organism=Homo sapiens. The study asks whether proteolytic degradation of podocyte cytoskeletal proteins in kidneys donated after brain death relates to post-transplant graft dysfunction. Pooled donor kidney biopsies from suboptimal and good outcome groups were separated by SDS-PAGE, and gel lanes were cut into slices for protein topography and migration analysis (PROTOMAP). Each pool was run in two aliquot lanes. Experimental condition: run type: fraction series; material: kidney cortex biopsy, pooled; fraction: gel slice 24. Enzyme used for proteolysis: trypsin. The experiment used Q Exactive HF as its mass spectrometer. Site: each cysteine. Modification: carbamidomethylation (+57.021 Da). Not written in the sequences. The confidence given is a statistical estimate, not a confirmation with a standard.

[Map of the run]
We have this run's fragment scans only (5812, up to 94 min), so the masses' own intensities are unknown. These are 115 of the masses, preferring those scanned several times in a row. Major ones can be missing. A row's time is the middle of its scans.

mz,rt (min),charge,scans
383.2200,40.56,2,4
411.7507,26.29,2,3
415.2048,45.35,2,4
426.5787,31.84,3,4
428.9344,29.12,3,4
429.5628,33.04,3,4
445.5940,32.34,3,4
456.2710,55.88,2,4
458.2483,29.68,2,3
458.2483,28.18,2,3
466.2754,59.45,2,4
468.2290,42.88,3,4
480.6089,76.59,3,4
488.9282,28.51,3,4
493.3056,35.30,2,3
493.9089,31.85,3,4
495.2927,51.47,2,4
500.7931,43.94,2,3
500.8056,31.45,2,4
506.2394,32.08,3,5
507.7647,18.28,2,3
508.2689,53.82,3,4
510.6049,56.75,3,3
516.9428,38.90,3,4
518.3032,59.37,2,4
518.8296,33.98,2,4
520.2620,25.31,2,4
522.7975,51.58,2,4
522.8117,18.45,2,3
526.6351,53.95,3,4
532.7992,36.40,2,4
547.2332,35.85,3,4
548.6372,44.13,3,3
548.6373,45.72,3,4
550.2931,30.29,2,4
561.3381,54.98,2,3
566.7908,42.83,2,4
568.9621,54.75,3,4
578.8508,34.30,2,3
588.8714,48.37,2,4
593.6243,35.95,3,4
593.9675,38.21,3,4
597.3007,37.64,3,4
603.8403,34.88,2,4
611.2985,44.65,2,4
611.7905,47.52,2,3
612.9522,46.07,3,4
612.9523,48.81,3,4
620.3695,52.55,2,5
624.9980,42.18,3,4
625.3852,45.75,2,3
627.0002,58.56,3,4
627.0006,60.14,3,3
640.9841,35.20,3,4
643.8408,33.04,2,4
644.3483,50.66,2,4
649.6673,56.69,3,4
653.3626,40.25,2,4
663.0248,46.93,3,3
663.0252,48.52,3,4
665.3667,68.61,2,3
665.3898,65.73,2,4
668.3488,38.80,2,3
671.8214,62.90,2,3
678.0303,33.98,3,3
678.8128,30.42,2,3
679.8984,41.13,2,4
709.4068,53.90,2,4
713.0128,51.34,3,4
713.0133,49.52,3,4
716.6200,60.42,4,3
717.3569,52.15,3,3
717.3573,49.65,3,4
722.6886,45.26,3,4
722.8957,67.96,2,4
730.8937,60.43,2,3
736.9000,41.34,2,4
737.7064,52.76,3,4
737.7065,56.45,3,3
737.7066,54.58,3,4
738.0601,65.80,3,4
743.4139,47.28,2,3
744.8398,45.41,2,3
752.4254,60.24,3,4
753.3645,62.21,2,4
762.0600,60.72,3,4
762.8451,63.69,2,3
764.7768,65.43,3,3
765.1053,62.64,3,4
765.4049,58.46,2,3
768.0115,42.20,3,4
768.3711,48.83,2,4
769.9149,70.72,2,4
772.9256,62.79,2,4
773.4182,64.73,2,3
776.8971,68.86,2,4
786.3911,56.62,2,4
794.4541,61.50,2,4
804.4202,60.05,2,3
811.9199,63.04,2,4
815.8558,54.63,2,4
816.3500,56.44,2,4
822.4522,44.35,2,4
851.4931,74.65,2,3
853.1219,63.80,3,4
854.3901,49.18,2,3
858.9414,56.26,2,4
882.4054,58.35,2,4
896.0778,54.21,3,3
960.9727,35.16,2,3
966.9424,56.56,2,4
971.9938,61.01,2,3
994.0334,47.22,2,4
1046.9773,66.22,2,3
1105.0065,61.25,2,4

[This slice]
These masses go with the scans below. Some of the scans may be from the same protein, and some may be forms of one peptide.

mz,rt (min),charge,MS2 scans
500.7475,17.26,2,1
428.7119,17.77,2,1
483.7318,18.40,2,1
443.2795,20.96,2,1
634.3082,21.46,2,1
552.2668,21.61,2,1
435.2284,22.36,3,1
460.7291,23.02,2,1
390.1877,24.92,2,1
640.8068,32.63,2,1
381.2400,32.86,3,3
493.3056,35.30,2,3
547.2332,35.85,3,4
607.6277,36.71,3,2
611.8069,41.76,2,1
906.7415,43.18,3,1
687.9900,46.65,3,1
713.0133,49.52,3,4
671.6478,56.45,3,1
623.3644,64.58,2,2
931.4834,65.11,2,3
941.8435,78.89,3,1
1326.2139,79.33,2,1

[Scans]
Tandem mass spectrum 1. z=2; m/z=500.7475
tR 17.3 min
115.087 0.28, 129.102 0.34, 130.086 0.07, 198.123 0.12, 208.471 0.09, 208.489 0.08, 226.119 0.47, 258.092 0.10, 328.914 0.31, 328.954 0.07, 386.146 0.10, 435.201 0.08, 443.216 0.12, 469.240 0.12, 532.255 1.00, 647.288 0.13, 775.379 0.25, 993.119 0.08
Peak annotations: 435.201 is y3 +CQK | 532.255 is y4 +P | 647.288 is y5 +D | 775.379 is y6 +K | 226.119 is b2 +PQ | 469.240 is b4 +KD | 129.102 is y1-H2O | 130.086 is y1-NH3 | 443.216 is y7-H2O^2 | 198.123 is a2 | 258.092 is internal-PC | 386.146 is internal-PCQ
Candidates, best first:
#1 PQKDPCQK, probability 0.99
Source protein: Cx9C motif-containing protein 4 (CMC4, P56277)

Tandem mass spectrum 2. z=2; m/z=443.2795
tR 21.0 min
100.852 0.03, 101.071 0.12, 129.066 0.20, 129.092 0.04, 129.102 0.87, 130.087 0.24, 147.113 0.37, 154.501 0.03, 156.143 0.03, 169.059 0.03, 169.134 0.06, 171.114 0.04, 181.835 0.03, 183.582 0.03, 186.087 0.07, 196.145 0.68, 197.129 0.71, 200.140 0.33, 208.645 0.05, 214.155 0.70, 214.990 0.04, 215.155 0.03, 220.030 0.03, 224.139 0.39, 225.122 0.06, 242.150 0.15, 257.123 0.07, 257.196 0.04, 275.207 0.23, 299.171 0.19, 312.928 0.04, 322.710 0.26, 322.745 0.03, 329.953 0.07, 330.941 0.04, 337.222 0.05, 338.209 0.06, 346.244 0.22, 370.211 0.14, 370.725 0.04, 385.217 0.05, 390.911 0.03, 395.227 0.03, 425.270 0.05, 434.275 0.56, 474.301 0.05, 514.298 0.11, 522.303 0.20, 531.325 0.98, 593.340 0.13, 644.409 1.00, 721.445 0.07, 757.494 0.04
Peak annotations: 147.113 is y1 +K | 275.207 is y2 +K | 346.244 is y3 +A | 474.301 is y4 +Q | 531.325 is y5 +G | 644.409 is y6 +I | 322.710 is y6^2 | 757.494 is y7 +I | 242.150 is b2 +QI | 129.102 is y1-H2O | 130.087 is y1-NH3 | 257.196 is y2-H2O | 514.298 is y5-NH3 | 224.139 is b2-H2O | 225.122 is b2-NH3 | 337.222 is b3-H2O | 338.209 is b3-NH3 | 395.227 is b4-NH3 | 522.303 is b5-H2O | 593.340 is b6-H2O | 101.071 is a1 | 214.155 is a2 | 434.275 is p-H2O^2 | 171.114 is internal-IG | 186.087 is internal-GQ | 200.140 is internal-AK | 257.123 is internal-GQA | 299.171 is internal-IGQ | 370.211 is internal-IGQA | 385.217 is internal-GQAK
Candidates, best first:
#1 QIIGQAKK, probability 0.99
Source protein: Cytochrome c oxidase subunit NDUFA4 (NDUFA4, O00483)

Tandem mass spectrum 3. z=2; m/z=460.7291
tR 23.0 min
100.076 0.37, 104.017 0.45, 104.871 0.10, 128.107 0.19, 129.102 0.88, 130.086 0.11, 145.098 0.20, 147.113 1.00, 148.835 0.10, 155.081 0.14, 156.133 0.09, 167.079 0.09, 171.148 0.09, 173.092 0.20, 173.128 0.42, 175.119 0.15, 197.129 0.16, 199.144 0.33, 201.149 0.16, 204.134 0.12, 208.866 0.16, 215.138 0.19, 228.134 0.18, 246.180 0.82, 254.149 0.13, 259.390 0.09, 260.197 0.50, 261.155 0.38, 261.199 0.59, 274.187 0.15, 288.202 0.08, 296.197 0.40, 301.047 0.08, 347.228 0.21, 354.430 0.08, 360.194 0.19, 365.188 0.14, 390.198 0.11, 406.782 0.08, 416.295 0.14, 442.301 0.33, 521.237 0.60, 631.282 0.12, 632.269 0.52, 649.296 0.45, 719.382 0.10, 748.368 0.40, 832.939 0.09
Peak annotations: 147.113 is y1 +K | 204.134 is y2 +G | 261.155 is y3 +G | 390.198 is y4 +E | 521.237 is y5 +M | 649.296 is y6 +Q | 748.368 is y7 +V | 173.092 is b2 +AT | 129.102 is y1-H2O | 130.086 is y1-NH3 | 631.282 is y6-H2O | 632.269 is y6-NH3 | 155.081 is b2-H2O | 254.149 is b3-H2O | 145.098 is a2
Candidates, best first:
#1 ATVQMEGGK, probability 0.99
Source protein: Gastrotropin (FABP6, P51161)

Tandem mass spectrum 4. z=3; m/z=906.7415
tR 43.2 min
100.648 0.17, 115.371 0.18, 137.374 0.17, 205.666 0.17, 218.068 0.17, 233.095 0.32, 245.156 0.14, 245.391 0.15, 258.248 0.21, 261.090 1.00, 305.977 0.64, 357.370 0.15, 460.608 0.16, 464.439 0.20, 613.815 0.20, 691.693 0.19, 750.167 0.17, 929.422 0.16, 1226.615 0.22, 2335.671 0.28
Peak annotations: 1226.615 is y11 | 613.815 is y11^2 | 929.422 is y17^2 | 261.090 is b2 +ME | 233.095 is a2
Candidates, best first:
#1 MEVGPTM(ox)VGDEQSDPELM(ox)QHLGASK, probability 0.60
Source protein: GTP cyclohydrolase 1 feedback regulatory protein (GCHFR, P30047), if the peptide is right

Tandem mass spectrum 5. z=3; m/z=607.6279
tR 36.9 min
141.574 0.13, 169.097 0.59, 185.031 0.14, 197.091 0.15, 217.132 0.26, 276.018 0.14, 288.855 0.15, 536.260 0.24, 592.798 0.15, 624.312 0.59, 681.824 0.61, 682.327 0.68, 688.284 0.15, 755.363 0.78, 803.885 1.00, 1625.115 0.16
Peak annotations: no ion series assigned
Candidates, best first: unknown

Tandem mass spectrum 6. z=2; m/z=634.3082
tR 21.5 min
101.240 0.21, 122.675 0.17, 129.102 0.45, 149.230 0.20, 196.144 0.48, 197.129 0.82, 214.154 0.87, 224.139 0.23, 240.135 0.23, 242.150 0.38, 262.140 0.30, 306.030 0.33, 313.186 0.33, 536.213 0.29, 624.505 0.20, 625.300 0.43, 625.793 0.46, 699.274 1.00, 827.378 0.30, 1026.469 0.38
Peak annotations: 262.140 is y2 +DK | 536.213 is y4 +NC | 699.274 is y5 +Y | 827.378 is y6 +K | 1026.469 is y8 +AQ | 242.150 is b2 +QL | 313.186 is b3 +A | 129.102 is y1-H2O | 224.139 is b2-H2O | 214.154 is a2 | 625.300 is p-H2O^2 | 625.793 is p-NH3^2
Candidates, best first:
#1 QLAQKYNCDK, probability 0.99
Source protein: Ubiquitin-ribosomal protein eL40 fusion protein (UBA52, P62987)

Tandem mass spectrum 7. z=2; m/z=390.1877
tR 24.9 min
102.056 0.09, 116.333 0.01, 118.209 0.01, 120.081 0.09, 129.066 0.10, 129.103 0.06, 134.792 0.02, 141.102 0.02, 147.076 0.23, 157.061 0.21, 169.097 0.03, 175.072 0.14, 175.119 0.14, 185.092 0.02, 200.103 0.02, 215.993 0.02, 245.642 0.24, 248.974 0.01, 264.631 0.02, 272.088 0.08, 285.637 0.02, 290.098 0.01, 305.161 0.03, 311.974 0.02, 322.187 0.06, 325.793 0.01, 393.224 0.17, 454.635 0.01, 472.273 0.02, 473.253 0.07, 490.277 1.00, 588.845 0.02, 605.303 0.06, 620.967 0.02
Peak annotations: 175.119 is y1 +R | 322.187 is y2 +F | 393.224 is y3 +A | 490.277 is y4 +P | 245.642 is y4^2 | 605.303 is y5 +D | 175.072 is b2 +SS | 290.098 is b3 +D | 305.161 is y2-NH3 | 473.253 is y4-NH3 | 157.061 is b2-H2O | 272.088 is b3-H2O | 147.076 is a2 | 141.102 is internal-PA-CO | 169.097 is internal-PA | 120.081 is immonium F
Candidates, best first:
#1 SSDPAFR, probability 0.99
Source protein: Desmocollin-1 (DSC1, Q08554), a common contaminant

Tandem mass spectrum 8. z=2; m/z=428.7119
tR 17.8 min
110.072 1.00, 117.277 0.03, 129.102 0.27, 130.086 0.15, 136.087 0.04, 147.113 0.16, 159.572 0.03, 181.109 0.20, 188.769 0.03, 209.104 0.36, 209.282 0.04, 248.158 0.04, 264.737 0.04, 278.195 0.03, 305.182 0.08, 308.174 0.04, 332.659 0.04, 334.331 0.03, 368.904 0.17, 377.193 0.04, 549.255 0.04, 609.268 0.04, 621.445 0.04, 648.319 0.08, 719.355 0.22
Peak annotations: 147.113 is y1 +K | 248.158 is y2 +T | 305.182 is y3 +G | 549.255 is y5 +S(fo)E | 648.319 is y6 +V | 719.355 is y7 +A | 209.104 is b2 +HA | 308.174 is b3 +V | 609.268 is b6 +S(fo)EG | 129.102 is y1-H2O | 130.086 is y1-NH3 | 181.109 is a2 | 110.072 is immonium H
Candidates, best first:
#1 HAVS(fo)EGTK, probability 0.85
Source protein: Histone H2B type 1-D (H2BC5, P58876) (or a close relative)

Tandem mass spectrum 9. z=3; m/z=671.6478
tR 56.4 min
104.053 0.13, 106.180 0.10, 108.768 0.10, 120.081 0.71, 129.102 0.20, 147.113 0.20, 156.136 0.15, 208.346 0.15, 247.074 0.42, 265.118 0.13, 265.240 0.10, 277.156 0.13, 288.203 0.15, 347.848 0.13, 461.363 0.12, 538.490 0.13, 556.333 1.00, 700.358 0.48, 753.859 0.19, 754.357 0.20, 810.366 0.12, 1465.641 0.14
Peak annotations: no ion series assigned
Candidates, best first: no reliable match

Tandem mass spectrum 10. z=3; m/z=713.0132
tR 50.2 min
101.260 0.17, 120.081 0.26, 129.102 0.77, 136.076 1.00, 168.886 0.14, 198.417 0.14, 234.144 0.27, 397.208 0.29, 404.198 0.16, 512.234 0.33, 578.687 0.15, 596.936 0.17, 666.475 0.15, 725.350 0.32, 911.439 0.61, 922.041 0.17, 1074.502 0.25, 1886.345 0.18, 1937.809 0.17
Peak annotations: 234.144 is y2 +SK | 397.208 is y3 +Y | 512.234 is y4 +D | 725.350 is y6 +NV | 911.439 is y8 +SV | 1074.502 is y9 +Y | 129.102 is y1-H2O | 404.198 is y7-NH3^2 | 120.081 is immonium F | 136.076 is immonium Y
Candidates, best first:
#1 LGPNDQYKFYSVNVDYSK, probability 0.90
Source protein: Cytochrome c oxidase subunit NDUFA4 (NDUFA4, O00483)

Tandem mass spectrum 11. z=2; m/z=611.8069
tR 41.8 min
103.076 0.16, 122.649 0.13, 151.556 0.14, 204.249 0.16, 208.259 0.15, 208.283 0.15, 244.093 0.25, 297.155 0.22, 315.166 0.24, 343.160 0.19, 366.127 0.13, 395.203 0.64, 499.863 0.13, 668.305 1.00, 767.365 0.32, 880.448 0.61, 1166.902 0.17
Peak annotations: 395.203 is y3 +GRY | 668.305 is y6 +GTD | 767.365 is y7 +V | 880.448 is y8 +L | 244.093 is b3 +ADG | 343.160 is b4 +V | 315.166 is a4
Candidates, best first:
#1 ADGVLVGTDGRY, probability 0.90
Source protein: PDZK1-interacting protein 1 (PDZK1IP1, Q13113)

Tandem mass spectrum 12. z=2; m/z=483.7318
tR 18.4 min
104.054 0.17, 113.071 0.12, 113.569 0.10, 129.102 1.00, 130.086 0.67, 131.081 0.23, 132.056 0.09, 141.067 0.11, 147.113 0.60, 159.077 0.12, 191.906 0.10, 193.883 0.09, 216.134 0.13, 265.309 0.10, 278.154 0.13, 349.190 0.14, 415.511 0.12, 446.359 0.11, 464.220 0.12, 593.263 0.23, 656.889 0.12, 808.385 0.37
Peak annotations: 147.113 is y1 +K | 278.154 is y2 +M | 349.190 is y3 +A | 464.220 is y4 +D | 593.263 is y5 +E | 808.385 is y7 +SK | 159.077 is b2 +GT | 129.102 is y1-H2O | 130.086 is y1-NH3 | 141.067 is b2-H2O | 131.081 is a2 | 216.134 is internal-SK | 104.054 is immonium M
Candidates, best first:
#1 GTSKEDAMK, probability 0.99
Source protein: Acyl-CoA-binding protein (DBI, P07108)

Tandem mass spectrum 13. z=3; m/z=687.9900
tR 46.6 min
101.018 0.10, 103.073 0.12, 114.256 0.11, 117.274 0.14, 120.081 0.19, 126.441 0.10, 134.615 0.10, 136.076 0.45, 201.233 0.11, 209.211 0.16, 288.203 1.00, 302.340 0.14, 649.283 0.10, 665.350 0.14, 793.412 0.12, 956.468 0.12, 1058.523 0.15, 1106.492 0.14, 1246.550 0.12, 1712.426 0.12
Peak annotations: no ion series assigned
Candidates, best first: none found

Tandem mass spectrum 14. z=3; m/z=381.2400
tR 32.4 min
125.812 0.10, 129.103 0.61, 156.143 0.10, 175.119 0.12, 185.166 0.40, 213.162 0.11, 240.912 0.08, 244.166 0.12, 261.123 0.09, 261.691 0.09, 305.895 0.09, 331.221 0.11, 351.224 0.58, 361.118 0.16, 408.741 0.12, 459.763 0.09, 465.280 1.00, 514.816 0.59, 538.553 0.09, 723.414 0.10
Peak annotations: 175.119 is y1 +R | 331.221 is y2 +R | 351.224 is y5^2 +KLE | 408.741 is y6^2 +D | 465.280 is y7^2 +L | 514.816 is y8^2 +V | 213.162 is b2 +IV | 185.166 is a2
Candidates, best first:
#1 IVLDKLERR, probability 0.99
Source protein: GTP cyclohydrolase 1 feedback regulatory protein (GCHFR, P30047)

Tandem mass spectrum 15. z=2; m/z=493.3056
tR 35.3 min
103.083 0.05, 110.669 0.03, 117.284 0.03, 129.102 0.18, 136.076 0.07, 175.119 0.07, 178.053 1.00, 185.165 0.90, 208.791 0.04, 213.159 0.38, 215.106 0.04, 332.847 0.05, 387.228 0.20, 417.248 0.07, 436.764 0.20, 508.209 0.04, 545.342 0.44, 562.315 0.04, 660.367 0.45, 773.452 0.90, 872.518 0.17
Against scan 14, the neutral mass is about 156.10 Da lighter. Shared peaks include that scan's b2 and y1. Shifted by that mass, divided by the ion's charge: that scan's y7^2 to 387.228 (y6^2 here), y8^2 to 436.764 (y7^2 here).
Peak annotations: 175.119 is y1 +R | 417.248 is y3 +LE | 545.342 is y4 +K | 660.367 is y5 +D | 773.452 is y6 +L | 387.228 is y6^2 | 872.518 is y7 +V | 436.764 is y7^2 | 213.159 is b2 +IV | 185.165 is a2
Candidates, best first:
#1 IVLDKLER, probability 0.99
Source protein: GTP cyclohydrolase 1 feedback regulatory protein (GCHFR, P30047)

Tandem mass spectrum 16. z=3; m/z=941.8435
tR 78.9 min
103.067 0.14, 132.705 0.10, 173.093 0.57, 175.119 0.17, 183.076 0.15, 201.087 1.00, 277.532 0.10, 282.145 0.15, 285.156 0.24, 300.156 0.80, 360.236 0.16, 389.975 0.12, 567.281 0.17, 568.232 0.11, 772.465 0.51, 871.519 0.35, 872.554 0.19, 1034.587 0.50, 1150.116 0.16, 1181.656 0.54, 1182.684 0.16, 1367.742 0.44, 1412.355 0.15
Peak annotations: 175.119 is y1 +R | 360.236 is y3 +GK | 772.465 is y7 | 871.519 is y8 +V | 1034.587 is y9 +Y | 1181.656 is y10 +F | 1367.742 is y11 +W | 201.087 is b2 +EA | 300.156 is b3 +V | 183.076 is b2-H2O | 282.145 is b3-H2O | 567.281 is b6-NH3 | 173.093 is a2 | 285.156 is internal-LNG
Candidates, best first:
#1 EAVLNGLVATEVLM(ox)WFYVGEIIGKR, probability 0.90
Source protein: ATP synthase F(0) complex subunit g, mitochondrial (ATP5MG, O75964)

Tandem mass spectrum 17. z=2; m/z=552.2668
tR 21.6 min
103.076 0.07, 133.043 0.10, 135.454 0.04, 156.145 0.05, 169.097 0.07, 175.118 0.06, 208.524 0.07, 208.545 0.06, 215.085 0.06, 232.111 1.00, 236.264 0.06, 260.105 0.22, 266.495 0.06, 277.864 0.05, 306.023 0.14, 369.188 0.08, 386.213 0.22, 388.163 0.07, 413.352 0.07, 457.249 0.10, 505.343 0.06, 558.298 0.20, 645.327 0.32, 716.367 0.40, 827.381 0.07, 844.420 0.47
Peak annotations: 175.118 is y1 +R | 386.213 is y4 +PGG | 457.249 is y5 +A | 558.298 is y6 +T | 645.327 is y7 +S | 716.367 is y8 +A | 844.420 is y9 +Q | 260.105 is b2 +CV | 388.163 is b3 +Q | 369.188 is y4-NH3 | 133.043 is a1 | 232.111 is a2 | 169.097 is internal-AP
Candidates, best first:
#1 CVQASTAPGGR, probability 0.99
Source protein: NADH dehydrogenase [ubiquinone] 1 alpha subcomplex assembly factor 8 (NDUFAF8, A1L188)

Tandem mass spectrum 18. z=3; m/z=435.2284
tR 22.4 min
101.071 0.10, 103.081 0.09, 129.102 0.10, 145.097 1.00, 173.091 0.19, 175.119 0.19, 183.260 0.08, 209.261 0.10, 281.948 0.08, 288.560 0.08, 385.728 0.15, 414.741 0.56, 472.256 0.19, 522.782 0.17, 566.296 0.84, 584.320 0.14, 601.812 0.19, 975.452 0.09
Peak annotations: 175.119 is y1 +R | 414.741 is y7^2 | 472.256 is y8^2 +N(deam) | 522.782 is y9^2 +T | 566.296 is y10^2 +S | 601.812 is y11^2 +A | 173.091 is b2 +TA | 584.320 is y5-NH3 | 145.097 is a2 | 101.071 is immonium Q
Candidates, best first:
#1 TASTN(deam)NIAQARR, probability 0.95
Source protein: Guanine nucleotide-binding protein G(I)/G(S)/G(O) subunit gamma-12 (GNG12, Q9UBI6)

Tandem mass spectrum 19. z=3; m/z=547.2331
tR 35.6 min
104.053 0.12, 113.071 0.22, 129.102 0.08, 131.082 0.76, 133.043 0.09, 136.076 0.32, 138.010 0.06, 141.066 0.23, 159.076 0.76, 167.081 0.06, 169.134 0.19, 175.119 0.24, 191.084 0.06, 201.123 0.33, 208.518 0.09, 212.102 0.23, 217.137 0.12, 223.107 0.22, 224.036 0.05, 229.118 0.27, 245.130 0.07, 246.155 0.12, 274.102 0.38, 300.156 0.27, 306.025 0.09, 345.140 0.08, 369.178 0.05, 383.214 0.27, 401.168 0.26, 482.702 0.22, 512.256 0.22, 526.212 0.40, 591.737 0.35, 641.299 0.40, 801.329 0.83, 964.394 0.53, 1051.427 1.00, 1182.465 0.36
Peak annotations: 175.119 is y1 +R | 246.155 is y2 +A | 383.214 is y3 +H | 512.256 is y4 +E | 641.299 is y5 +E | 801.329 is y6 +C | 401.168 is y6^2 | 964.394 is y7 +Y | 482.702 is y7^2 | 1051.427 is y8 +S | 526.212 is y8^2 | 1182.465 is y9 +M | 591.737 is y9^2 | 159.076 is b2 +AS | 345.140 is b4 +AD | 141.066 is b2-H2O | 212.102 is b3-H2O | 131.082 is a2 | 201.123 is internal-DL-CO | 217.137 is internal-LM-CO | 229.118 is internal-DL | 245.130 is internal-LM | 274.102 is internal-SAD | 300.156 is internal-ADL | 104.053 is immonium M | 133.043 is immonium C(cam) | 136.076 is immonium Y
Candidates, best first:
#1 ASADLMSYCEEHAR, probability 0.99
Source protein: Guanine nucleotide-binding protein G(I)/G(S)/G(O) subunit gamma-12 (GNG12, Q9UBI6)

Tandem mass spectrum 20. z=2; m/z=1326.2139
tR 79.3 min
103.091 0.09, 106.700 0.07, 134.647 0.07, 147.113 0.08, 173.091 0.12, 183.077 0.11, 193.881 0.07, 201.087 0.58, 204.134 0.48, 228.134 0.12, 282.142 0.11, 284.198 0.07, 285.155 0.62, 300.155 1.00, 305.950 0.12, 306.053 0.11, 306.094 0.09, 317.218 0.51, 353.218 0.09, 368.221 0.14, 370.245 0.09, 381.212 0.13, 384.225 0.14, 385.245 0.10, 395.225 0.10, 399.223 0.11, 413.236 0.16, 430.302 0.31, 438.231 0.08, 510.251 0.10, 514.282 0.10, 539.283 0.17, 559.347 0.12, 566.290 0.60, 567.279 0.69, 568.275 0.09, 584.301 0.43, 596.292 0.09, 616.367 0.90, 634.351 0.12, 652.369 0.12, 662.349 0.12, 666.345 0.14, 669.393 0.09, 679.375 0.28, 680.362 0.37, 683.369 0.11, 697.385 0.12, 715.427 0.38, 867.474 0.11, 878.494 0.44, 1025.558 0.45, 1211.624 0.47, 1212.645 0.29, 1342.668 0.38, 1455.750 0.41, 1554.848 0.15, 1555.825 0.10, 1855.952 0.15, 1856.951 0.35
Peak annotations: 147.113 is y1 +K | 204.134 is y2 +G | 317.218 is y3 +I | 430.302 is y4 +I | 559.347 is y5 +E | 616.367 is y6 +G | 715.427 is y7 +V | 878.494 is y8 +Y | 1025.558 is y9 +F | 1211.624 is y10 +W | 1342.668 is y11 +M | 1455.750 is y12 +L | 1554.848 is y13 +V | 1855.952 is y16 +ATE | 201.087 is b2 +EA | 300.155 is b3 +V | 413.236 is b4 +L | 584.301 is b6 +NG | 697.385 is b7 +L | 183.077 is b2-H2O | 282.142 is b3-H2O | 395.225 is b4-H2O | 510.251 is b5-NH3 | 566.290 is b6-H2O | 567.279 is b6-NH3 | 679.375 is b7-H2O | 680.362 is b7-NH3 | 173.091 is a2 | 385.245 is a4 | 669.393 is a7 | 228.134 is internal-LN | 284.198 is internal-AVL | 285.155 is internal-LNG | 384.225 is internal-VLNG | 399.223 is internal-VGEI
Candidates, best first:
#1 EAVLNGLVATEVLMWFYVGEIIGK, probability 0.99
Source protein: ATP synthase F(0) complex subunit g, mitochondrial (ATP5MG, O75964)

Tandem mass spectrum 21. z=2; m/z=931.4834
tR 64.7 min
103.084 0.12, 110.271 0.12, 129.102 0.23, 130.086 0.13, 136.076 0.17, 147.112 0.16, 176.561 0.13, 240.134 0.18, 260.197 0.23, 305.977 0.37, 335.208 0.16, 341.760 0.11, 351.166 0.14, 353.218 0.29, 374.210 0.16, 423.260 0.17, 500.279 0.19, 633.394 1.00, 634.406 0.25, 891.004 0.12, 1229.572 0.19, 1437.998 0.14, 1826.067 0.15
Peak annotations: 147.112 is y1 +K | 260.197 is y2 +L | 423.260 is y3 +Y | 633.394 is y5 +PL | 240.134 is b2 +(pyro)-QK | 353.218 is b3 +L | 500.279 is b4 +F | 1229.572 is b10 | 129.102 is y1-H2O | 130.086 is y1-NH3 | 335.208 is b3-H2O | 374.210 is internal-PLY | 136.076 is immonium Y
Candidates, best first:
#1 (pyro)-QKLFQEDDEIPLYLK, probability 0.99
Source protein: Cytochrome c oxidase subunit 7A2, mitochondrial (COX7A2, P14406)

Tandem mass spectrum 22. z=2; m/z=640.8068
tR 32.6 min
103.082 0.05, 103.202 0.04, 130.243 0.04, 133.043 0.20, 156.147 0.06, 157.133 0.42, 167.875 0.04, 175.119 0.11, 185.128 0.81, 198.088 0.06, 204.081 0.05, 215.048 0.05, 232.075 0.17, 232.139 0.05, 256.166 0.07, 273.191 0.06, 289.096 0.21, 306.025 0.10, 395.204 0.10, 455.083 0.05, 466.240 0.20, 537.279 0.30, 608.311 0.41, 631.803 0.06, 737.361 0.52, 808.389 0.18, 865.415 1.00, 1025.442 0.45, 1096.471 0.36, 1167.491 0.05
Peak annotations: 175.119 is y1 +R | 232.139 is y2 +G | 395.204 is y3 +Y | 466.240 is y4 +A | 537.279 is y5 +A | 608.311 is y6 +A | 737.361 is y7 +E | 808.389 is y8 +A | 865.415 is y9 +G | 1025.442 is y10 +C | 1096.471 is y11 +A | 185.128 is b2 +LA | 256.166 is b3 +A | 157.133 is a2 | 631.803 is p-H2O^2 | 204.081 is internal-AC-CO | 232.075 is internal-AC | 289.096 is internal-ACG | 133.043 is immonium C(cam)
Candidates, best first:
#1 LAACGAEAAAYGR, probability 0.99
Source protein: NADH dehydrogenase [ubiquinone] 1 alpha subcomplex assembly factor 8 (NDUFAF8, A1L188)

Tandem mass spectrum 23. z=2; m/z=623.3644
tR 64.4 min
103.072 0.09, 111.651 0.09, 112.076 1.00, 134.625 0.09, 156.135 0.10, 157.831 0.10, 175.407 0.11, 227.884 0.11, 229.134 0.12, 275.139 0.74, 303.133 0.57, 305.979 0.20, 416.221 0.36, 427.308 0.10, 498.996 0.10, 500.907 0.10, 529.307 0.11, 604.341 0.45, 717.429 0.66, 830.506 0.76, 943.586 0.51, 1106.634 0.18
Peak annotations: 604.341 is y5 | 717.429 is y6 +I | 830.506 is y7 +L | 943.586 is y8 +L | 303.133 is b2 +(ac)-PY | 416.221 is b3 +L | 529.307 is b4 +L | 112.076 is a1 | 275.139 is a2
Candidates, best first:
#1 (ac)-PYLLISTQIR, probability 0.90
Source protein: GTP cyclohydrolase 1 feedback regulatory protein (GCHFR, P30047)

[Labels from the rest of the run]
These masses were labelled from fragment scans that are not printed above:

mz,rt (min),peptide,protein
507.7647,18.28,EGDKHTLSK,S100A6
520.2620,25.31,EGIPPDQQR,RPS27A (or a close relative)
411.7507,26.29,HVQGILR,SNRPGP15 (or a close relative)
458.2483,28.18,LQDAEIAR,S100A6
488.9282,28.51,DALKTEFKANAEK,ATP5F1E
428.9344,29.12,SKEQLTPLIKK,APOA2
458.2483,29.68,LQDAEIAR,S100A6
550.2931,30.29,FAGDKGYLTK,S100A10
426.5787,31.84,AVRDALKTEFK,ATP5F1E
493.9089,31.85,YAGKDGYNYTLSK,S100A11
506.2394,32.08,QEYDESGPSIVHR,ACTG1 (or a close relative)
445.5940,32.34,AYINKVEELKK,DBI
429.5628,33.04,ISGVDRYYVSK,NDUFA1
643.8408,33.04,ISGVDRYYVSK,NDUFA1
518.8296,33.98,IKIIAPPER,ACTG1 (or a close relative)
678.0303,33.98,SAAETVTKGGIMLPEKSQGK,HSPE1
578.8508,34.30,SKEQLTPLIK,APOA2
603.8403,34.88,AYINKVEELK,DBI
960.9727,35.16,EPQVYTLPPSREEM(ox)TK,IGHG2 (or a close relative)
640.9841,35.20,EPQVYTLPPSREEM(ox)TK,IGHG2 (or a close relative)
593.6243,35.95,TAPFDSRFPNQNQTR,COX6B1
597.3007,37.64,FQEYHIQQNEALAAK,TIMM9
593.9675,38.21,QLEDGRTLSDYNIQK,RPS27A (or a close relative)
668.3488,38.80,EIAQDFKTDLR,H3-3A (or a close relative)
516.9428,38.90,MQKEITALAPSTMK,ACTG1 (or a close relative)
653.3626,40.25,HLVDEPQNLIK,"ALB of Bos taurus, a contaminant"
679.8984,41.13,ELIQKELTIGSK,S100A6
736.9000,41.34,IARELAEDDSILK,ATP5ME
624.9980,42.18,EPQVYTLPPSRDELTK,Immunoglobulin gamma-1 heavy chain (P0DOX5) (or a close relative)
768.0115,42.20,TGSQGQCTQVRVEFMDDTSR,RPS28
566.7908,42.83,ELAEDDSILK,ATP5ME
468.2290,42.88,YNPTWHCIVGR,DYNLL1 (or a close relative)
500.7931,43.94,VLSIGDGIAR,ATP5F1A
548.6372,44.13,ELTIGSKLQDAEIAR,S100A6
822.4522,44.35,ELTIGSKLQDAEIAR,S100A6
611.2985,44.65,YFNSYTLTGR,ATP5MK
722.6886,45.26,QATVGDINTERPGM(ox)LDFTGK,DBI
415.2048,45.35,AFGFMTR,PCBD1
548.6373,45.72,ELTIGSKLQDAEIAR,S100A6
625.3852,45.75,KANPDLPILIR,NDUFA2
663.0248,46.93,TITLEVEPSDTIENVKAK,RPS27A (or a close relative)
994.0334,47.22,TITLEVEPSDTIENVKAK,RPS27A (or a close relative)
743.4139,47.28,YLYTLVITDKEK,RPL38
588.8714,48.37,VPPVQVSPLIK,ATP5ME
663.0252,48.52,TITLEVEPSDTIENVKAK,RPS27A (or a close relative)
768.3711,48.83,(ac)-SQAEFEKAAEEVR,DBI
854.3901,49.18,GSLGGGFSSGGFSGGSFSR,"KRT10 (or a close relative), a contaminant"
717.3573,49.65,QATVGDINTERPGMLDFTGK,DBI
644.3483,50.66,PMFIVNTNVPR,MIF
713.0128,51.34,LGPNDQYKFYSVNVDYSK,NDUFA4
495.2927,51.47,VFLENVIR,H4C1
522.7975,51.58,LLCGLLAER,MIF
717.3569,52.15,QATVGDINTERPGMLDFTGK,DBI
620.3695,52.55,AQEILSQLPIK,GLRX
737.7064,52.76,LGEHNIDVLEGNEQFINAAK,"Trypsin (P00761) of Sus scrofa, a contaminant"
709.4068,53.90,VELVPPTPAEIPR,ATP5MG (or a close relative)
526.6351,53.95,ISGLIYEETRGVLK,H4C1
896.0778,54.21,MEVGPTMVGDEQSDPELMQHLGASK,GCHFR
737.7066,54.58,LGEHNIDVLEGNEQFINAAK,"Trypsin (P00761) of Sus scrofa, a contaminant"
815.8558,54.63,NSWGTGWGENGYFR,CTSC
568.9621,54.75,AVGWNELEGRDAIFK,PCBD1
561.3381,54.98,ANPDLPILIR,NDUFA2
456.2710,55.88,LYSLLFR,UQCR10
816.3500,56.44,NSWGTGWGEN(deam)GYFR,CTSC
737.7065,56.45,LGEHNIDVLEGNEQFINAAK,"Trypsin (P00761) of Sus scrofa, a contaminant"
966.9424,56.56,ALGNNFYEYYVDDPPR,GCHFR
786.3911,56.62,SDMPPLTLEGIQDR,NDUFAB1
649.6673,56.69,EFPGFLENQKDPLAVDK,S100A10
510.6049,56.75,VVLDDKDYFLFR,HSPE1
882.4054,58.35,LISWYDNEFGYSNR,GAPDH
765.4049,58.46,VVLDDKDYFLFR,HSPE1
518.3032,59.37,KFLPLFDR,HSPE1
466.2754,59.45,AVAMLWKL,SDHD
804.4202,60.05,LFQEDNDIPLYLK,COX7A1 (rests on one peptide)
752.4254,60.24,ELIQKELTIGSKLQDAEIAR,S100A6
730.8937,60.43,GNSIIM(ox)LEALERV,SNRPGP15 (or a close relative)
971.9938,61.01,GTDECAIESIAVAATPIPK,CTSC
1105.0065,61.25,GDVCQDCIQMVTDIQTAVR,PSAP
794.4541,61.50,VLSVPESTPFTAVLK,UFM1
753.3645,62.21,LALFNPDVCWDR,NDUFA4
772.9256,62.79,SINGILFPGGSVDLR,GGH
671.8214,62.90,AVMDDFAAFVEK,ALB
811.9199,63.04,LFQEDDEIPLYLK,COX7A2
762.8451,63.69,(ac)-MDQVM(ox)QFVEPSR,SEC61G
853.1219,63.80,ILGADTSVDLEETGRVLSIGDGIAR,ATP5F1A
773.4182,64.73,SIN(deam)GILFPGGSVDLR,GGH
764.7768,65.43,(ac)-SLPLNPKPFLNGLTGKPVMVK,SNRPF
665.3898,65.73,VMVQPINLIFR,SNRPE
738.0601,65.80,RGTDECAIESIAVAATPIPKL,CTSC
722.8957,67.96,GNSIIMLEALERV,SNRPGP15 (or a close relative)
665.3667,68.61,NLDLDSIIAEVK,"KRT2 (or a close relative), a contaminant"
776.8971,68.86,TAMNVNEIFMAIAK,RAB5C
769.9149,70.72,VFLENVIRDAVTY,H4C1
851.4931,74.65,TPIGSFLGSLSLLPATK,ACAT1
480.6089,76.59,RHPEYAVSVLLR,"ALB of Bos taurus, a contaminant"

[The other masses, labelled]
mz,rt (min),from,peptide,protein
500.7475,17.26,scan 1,PQKDPCQK,CMC4
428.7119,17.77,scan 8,HAVS(fo)EGTK,H2BC5 (or a close relative)
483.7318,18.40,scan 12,GTSKEDAMK,DBI
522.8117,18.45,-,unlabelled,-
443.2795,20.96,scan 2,QIIGQAKK,NDUFA4
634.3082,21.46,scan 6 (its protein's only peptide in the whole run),QLAQKYNCDK,UBA52 (rests on one peptide)
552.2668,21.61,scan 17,CVQASTAPGGR,NDUFAF8
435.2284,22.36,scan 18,TASTN(deam)NIAQARR,GNG12
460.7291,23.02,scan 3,ATVQMEGGK,FABP6
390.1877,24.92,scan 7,SSDPAFR,"DSC1, a contaminant"
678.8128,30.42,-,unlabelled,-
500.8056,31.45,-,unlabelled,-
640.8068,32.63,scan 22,LAACGAEAAAYGR,NDUFAF8
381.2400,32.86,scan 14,IVLDKLERR,GCHFR
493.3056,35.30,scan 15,IVLDKLER,GCHFR
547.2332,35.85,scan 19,ASADLMSYCEEHAR,GNG12
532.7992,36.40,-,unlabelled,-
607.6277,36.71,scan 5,unlabelled,-
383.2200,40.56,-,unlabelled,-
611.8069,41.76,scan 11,ADGVLVGTDGRY,PDZK1IP1
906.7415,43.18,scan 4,MEVGPTM(ox)VGDEQSDPELM(ox)QHLGASK (uncertain),"GCHFR, if the peptide is right"
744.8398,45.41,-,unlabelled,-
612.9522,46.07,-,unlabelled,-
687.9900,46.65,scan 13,unlabelled,-
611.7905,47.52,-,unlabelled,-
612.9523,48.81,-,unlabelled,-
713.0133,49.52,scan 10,LGPNDQYKFYSVNVDYSK,NDUFA4
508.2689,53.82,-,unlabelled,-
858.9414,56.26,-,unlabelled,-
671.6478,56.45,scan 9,unlabelled,-
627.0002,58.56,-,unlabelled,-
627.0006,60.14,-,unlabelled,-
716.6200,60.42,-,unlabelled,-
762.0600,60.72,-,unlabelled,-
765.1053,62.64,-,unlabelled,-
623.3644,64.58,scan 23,(ac)-PYLLISTQIR,GCHFR
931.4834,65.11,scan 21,(pyro)-QKLFQEDDEIPLYLK,COX7A2
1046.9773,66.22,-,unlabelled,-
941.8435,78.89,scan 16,EAVLNGLVATEVLM(ox)WFYVGEIIGKR,ATP5MG
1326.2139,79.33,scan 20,EAVLNGLVATEVLMWFYVGEIIGK,ATP5MG

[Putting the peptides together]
- Scans 2 and 10: 2 peptides of Cytochrome c oxidase subunit NDUFA4 (NDUFA4, O00483). These scans cover residues 4-11 and 56-73 of its 81 residues.
- Scans 14, 15 and 23: 3 peptides of GTP cyclohydrolase 1 feedback regulatory protein (GCHFR, P30047). These scans cover residues 2-11 and 55-63 of its 84 residues. Scan 4 may belong here too.
- Scans 16 and 20: 2 peptides of ATP synthase F(0) complex subunit g, mitochondrial (ATP5MG, O75964). These scans cover residues 72-96 of its 103 residues.
- Scans 17 and 22: 2 peptides of NADH dehydrogenase [ubiquinone] 1 alpha subcomplex assembly factor 8 (NDUFAF8, A1L188). These scans cover residues 22-45 of its 74 residues.
- Scans 18 and 19: 2 peptides of Guanine nucleotide-binding protein G(I)/G(S)/G(O) subunit gamma-12 (GNG12, Q9UBI6). These scans cover residues 5-16 and 35-48 of its 72 residues.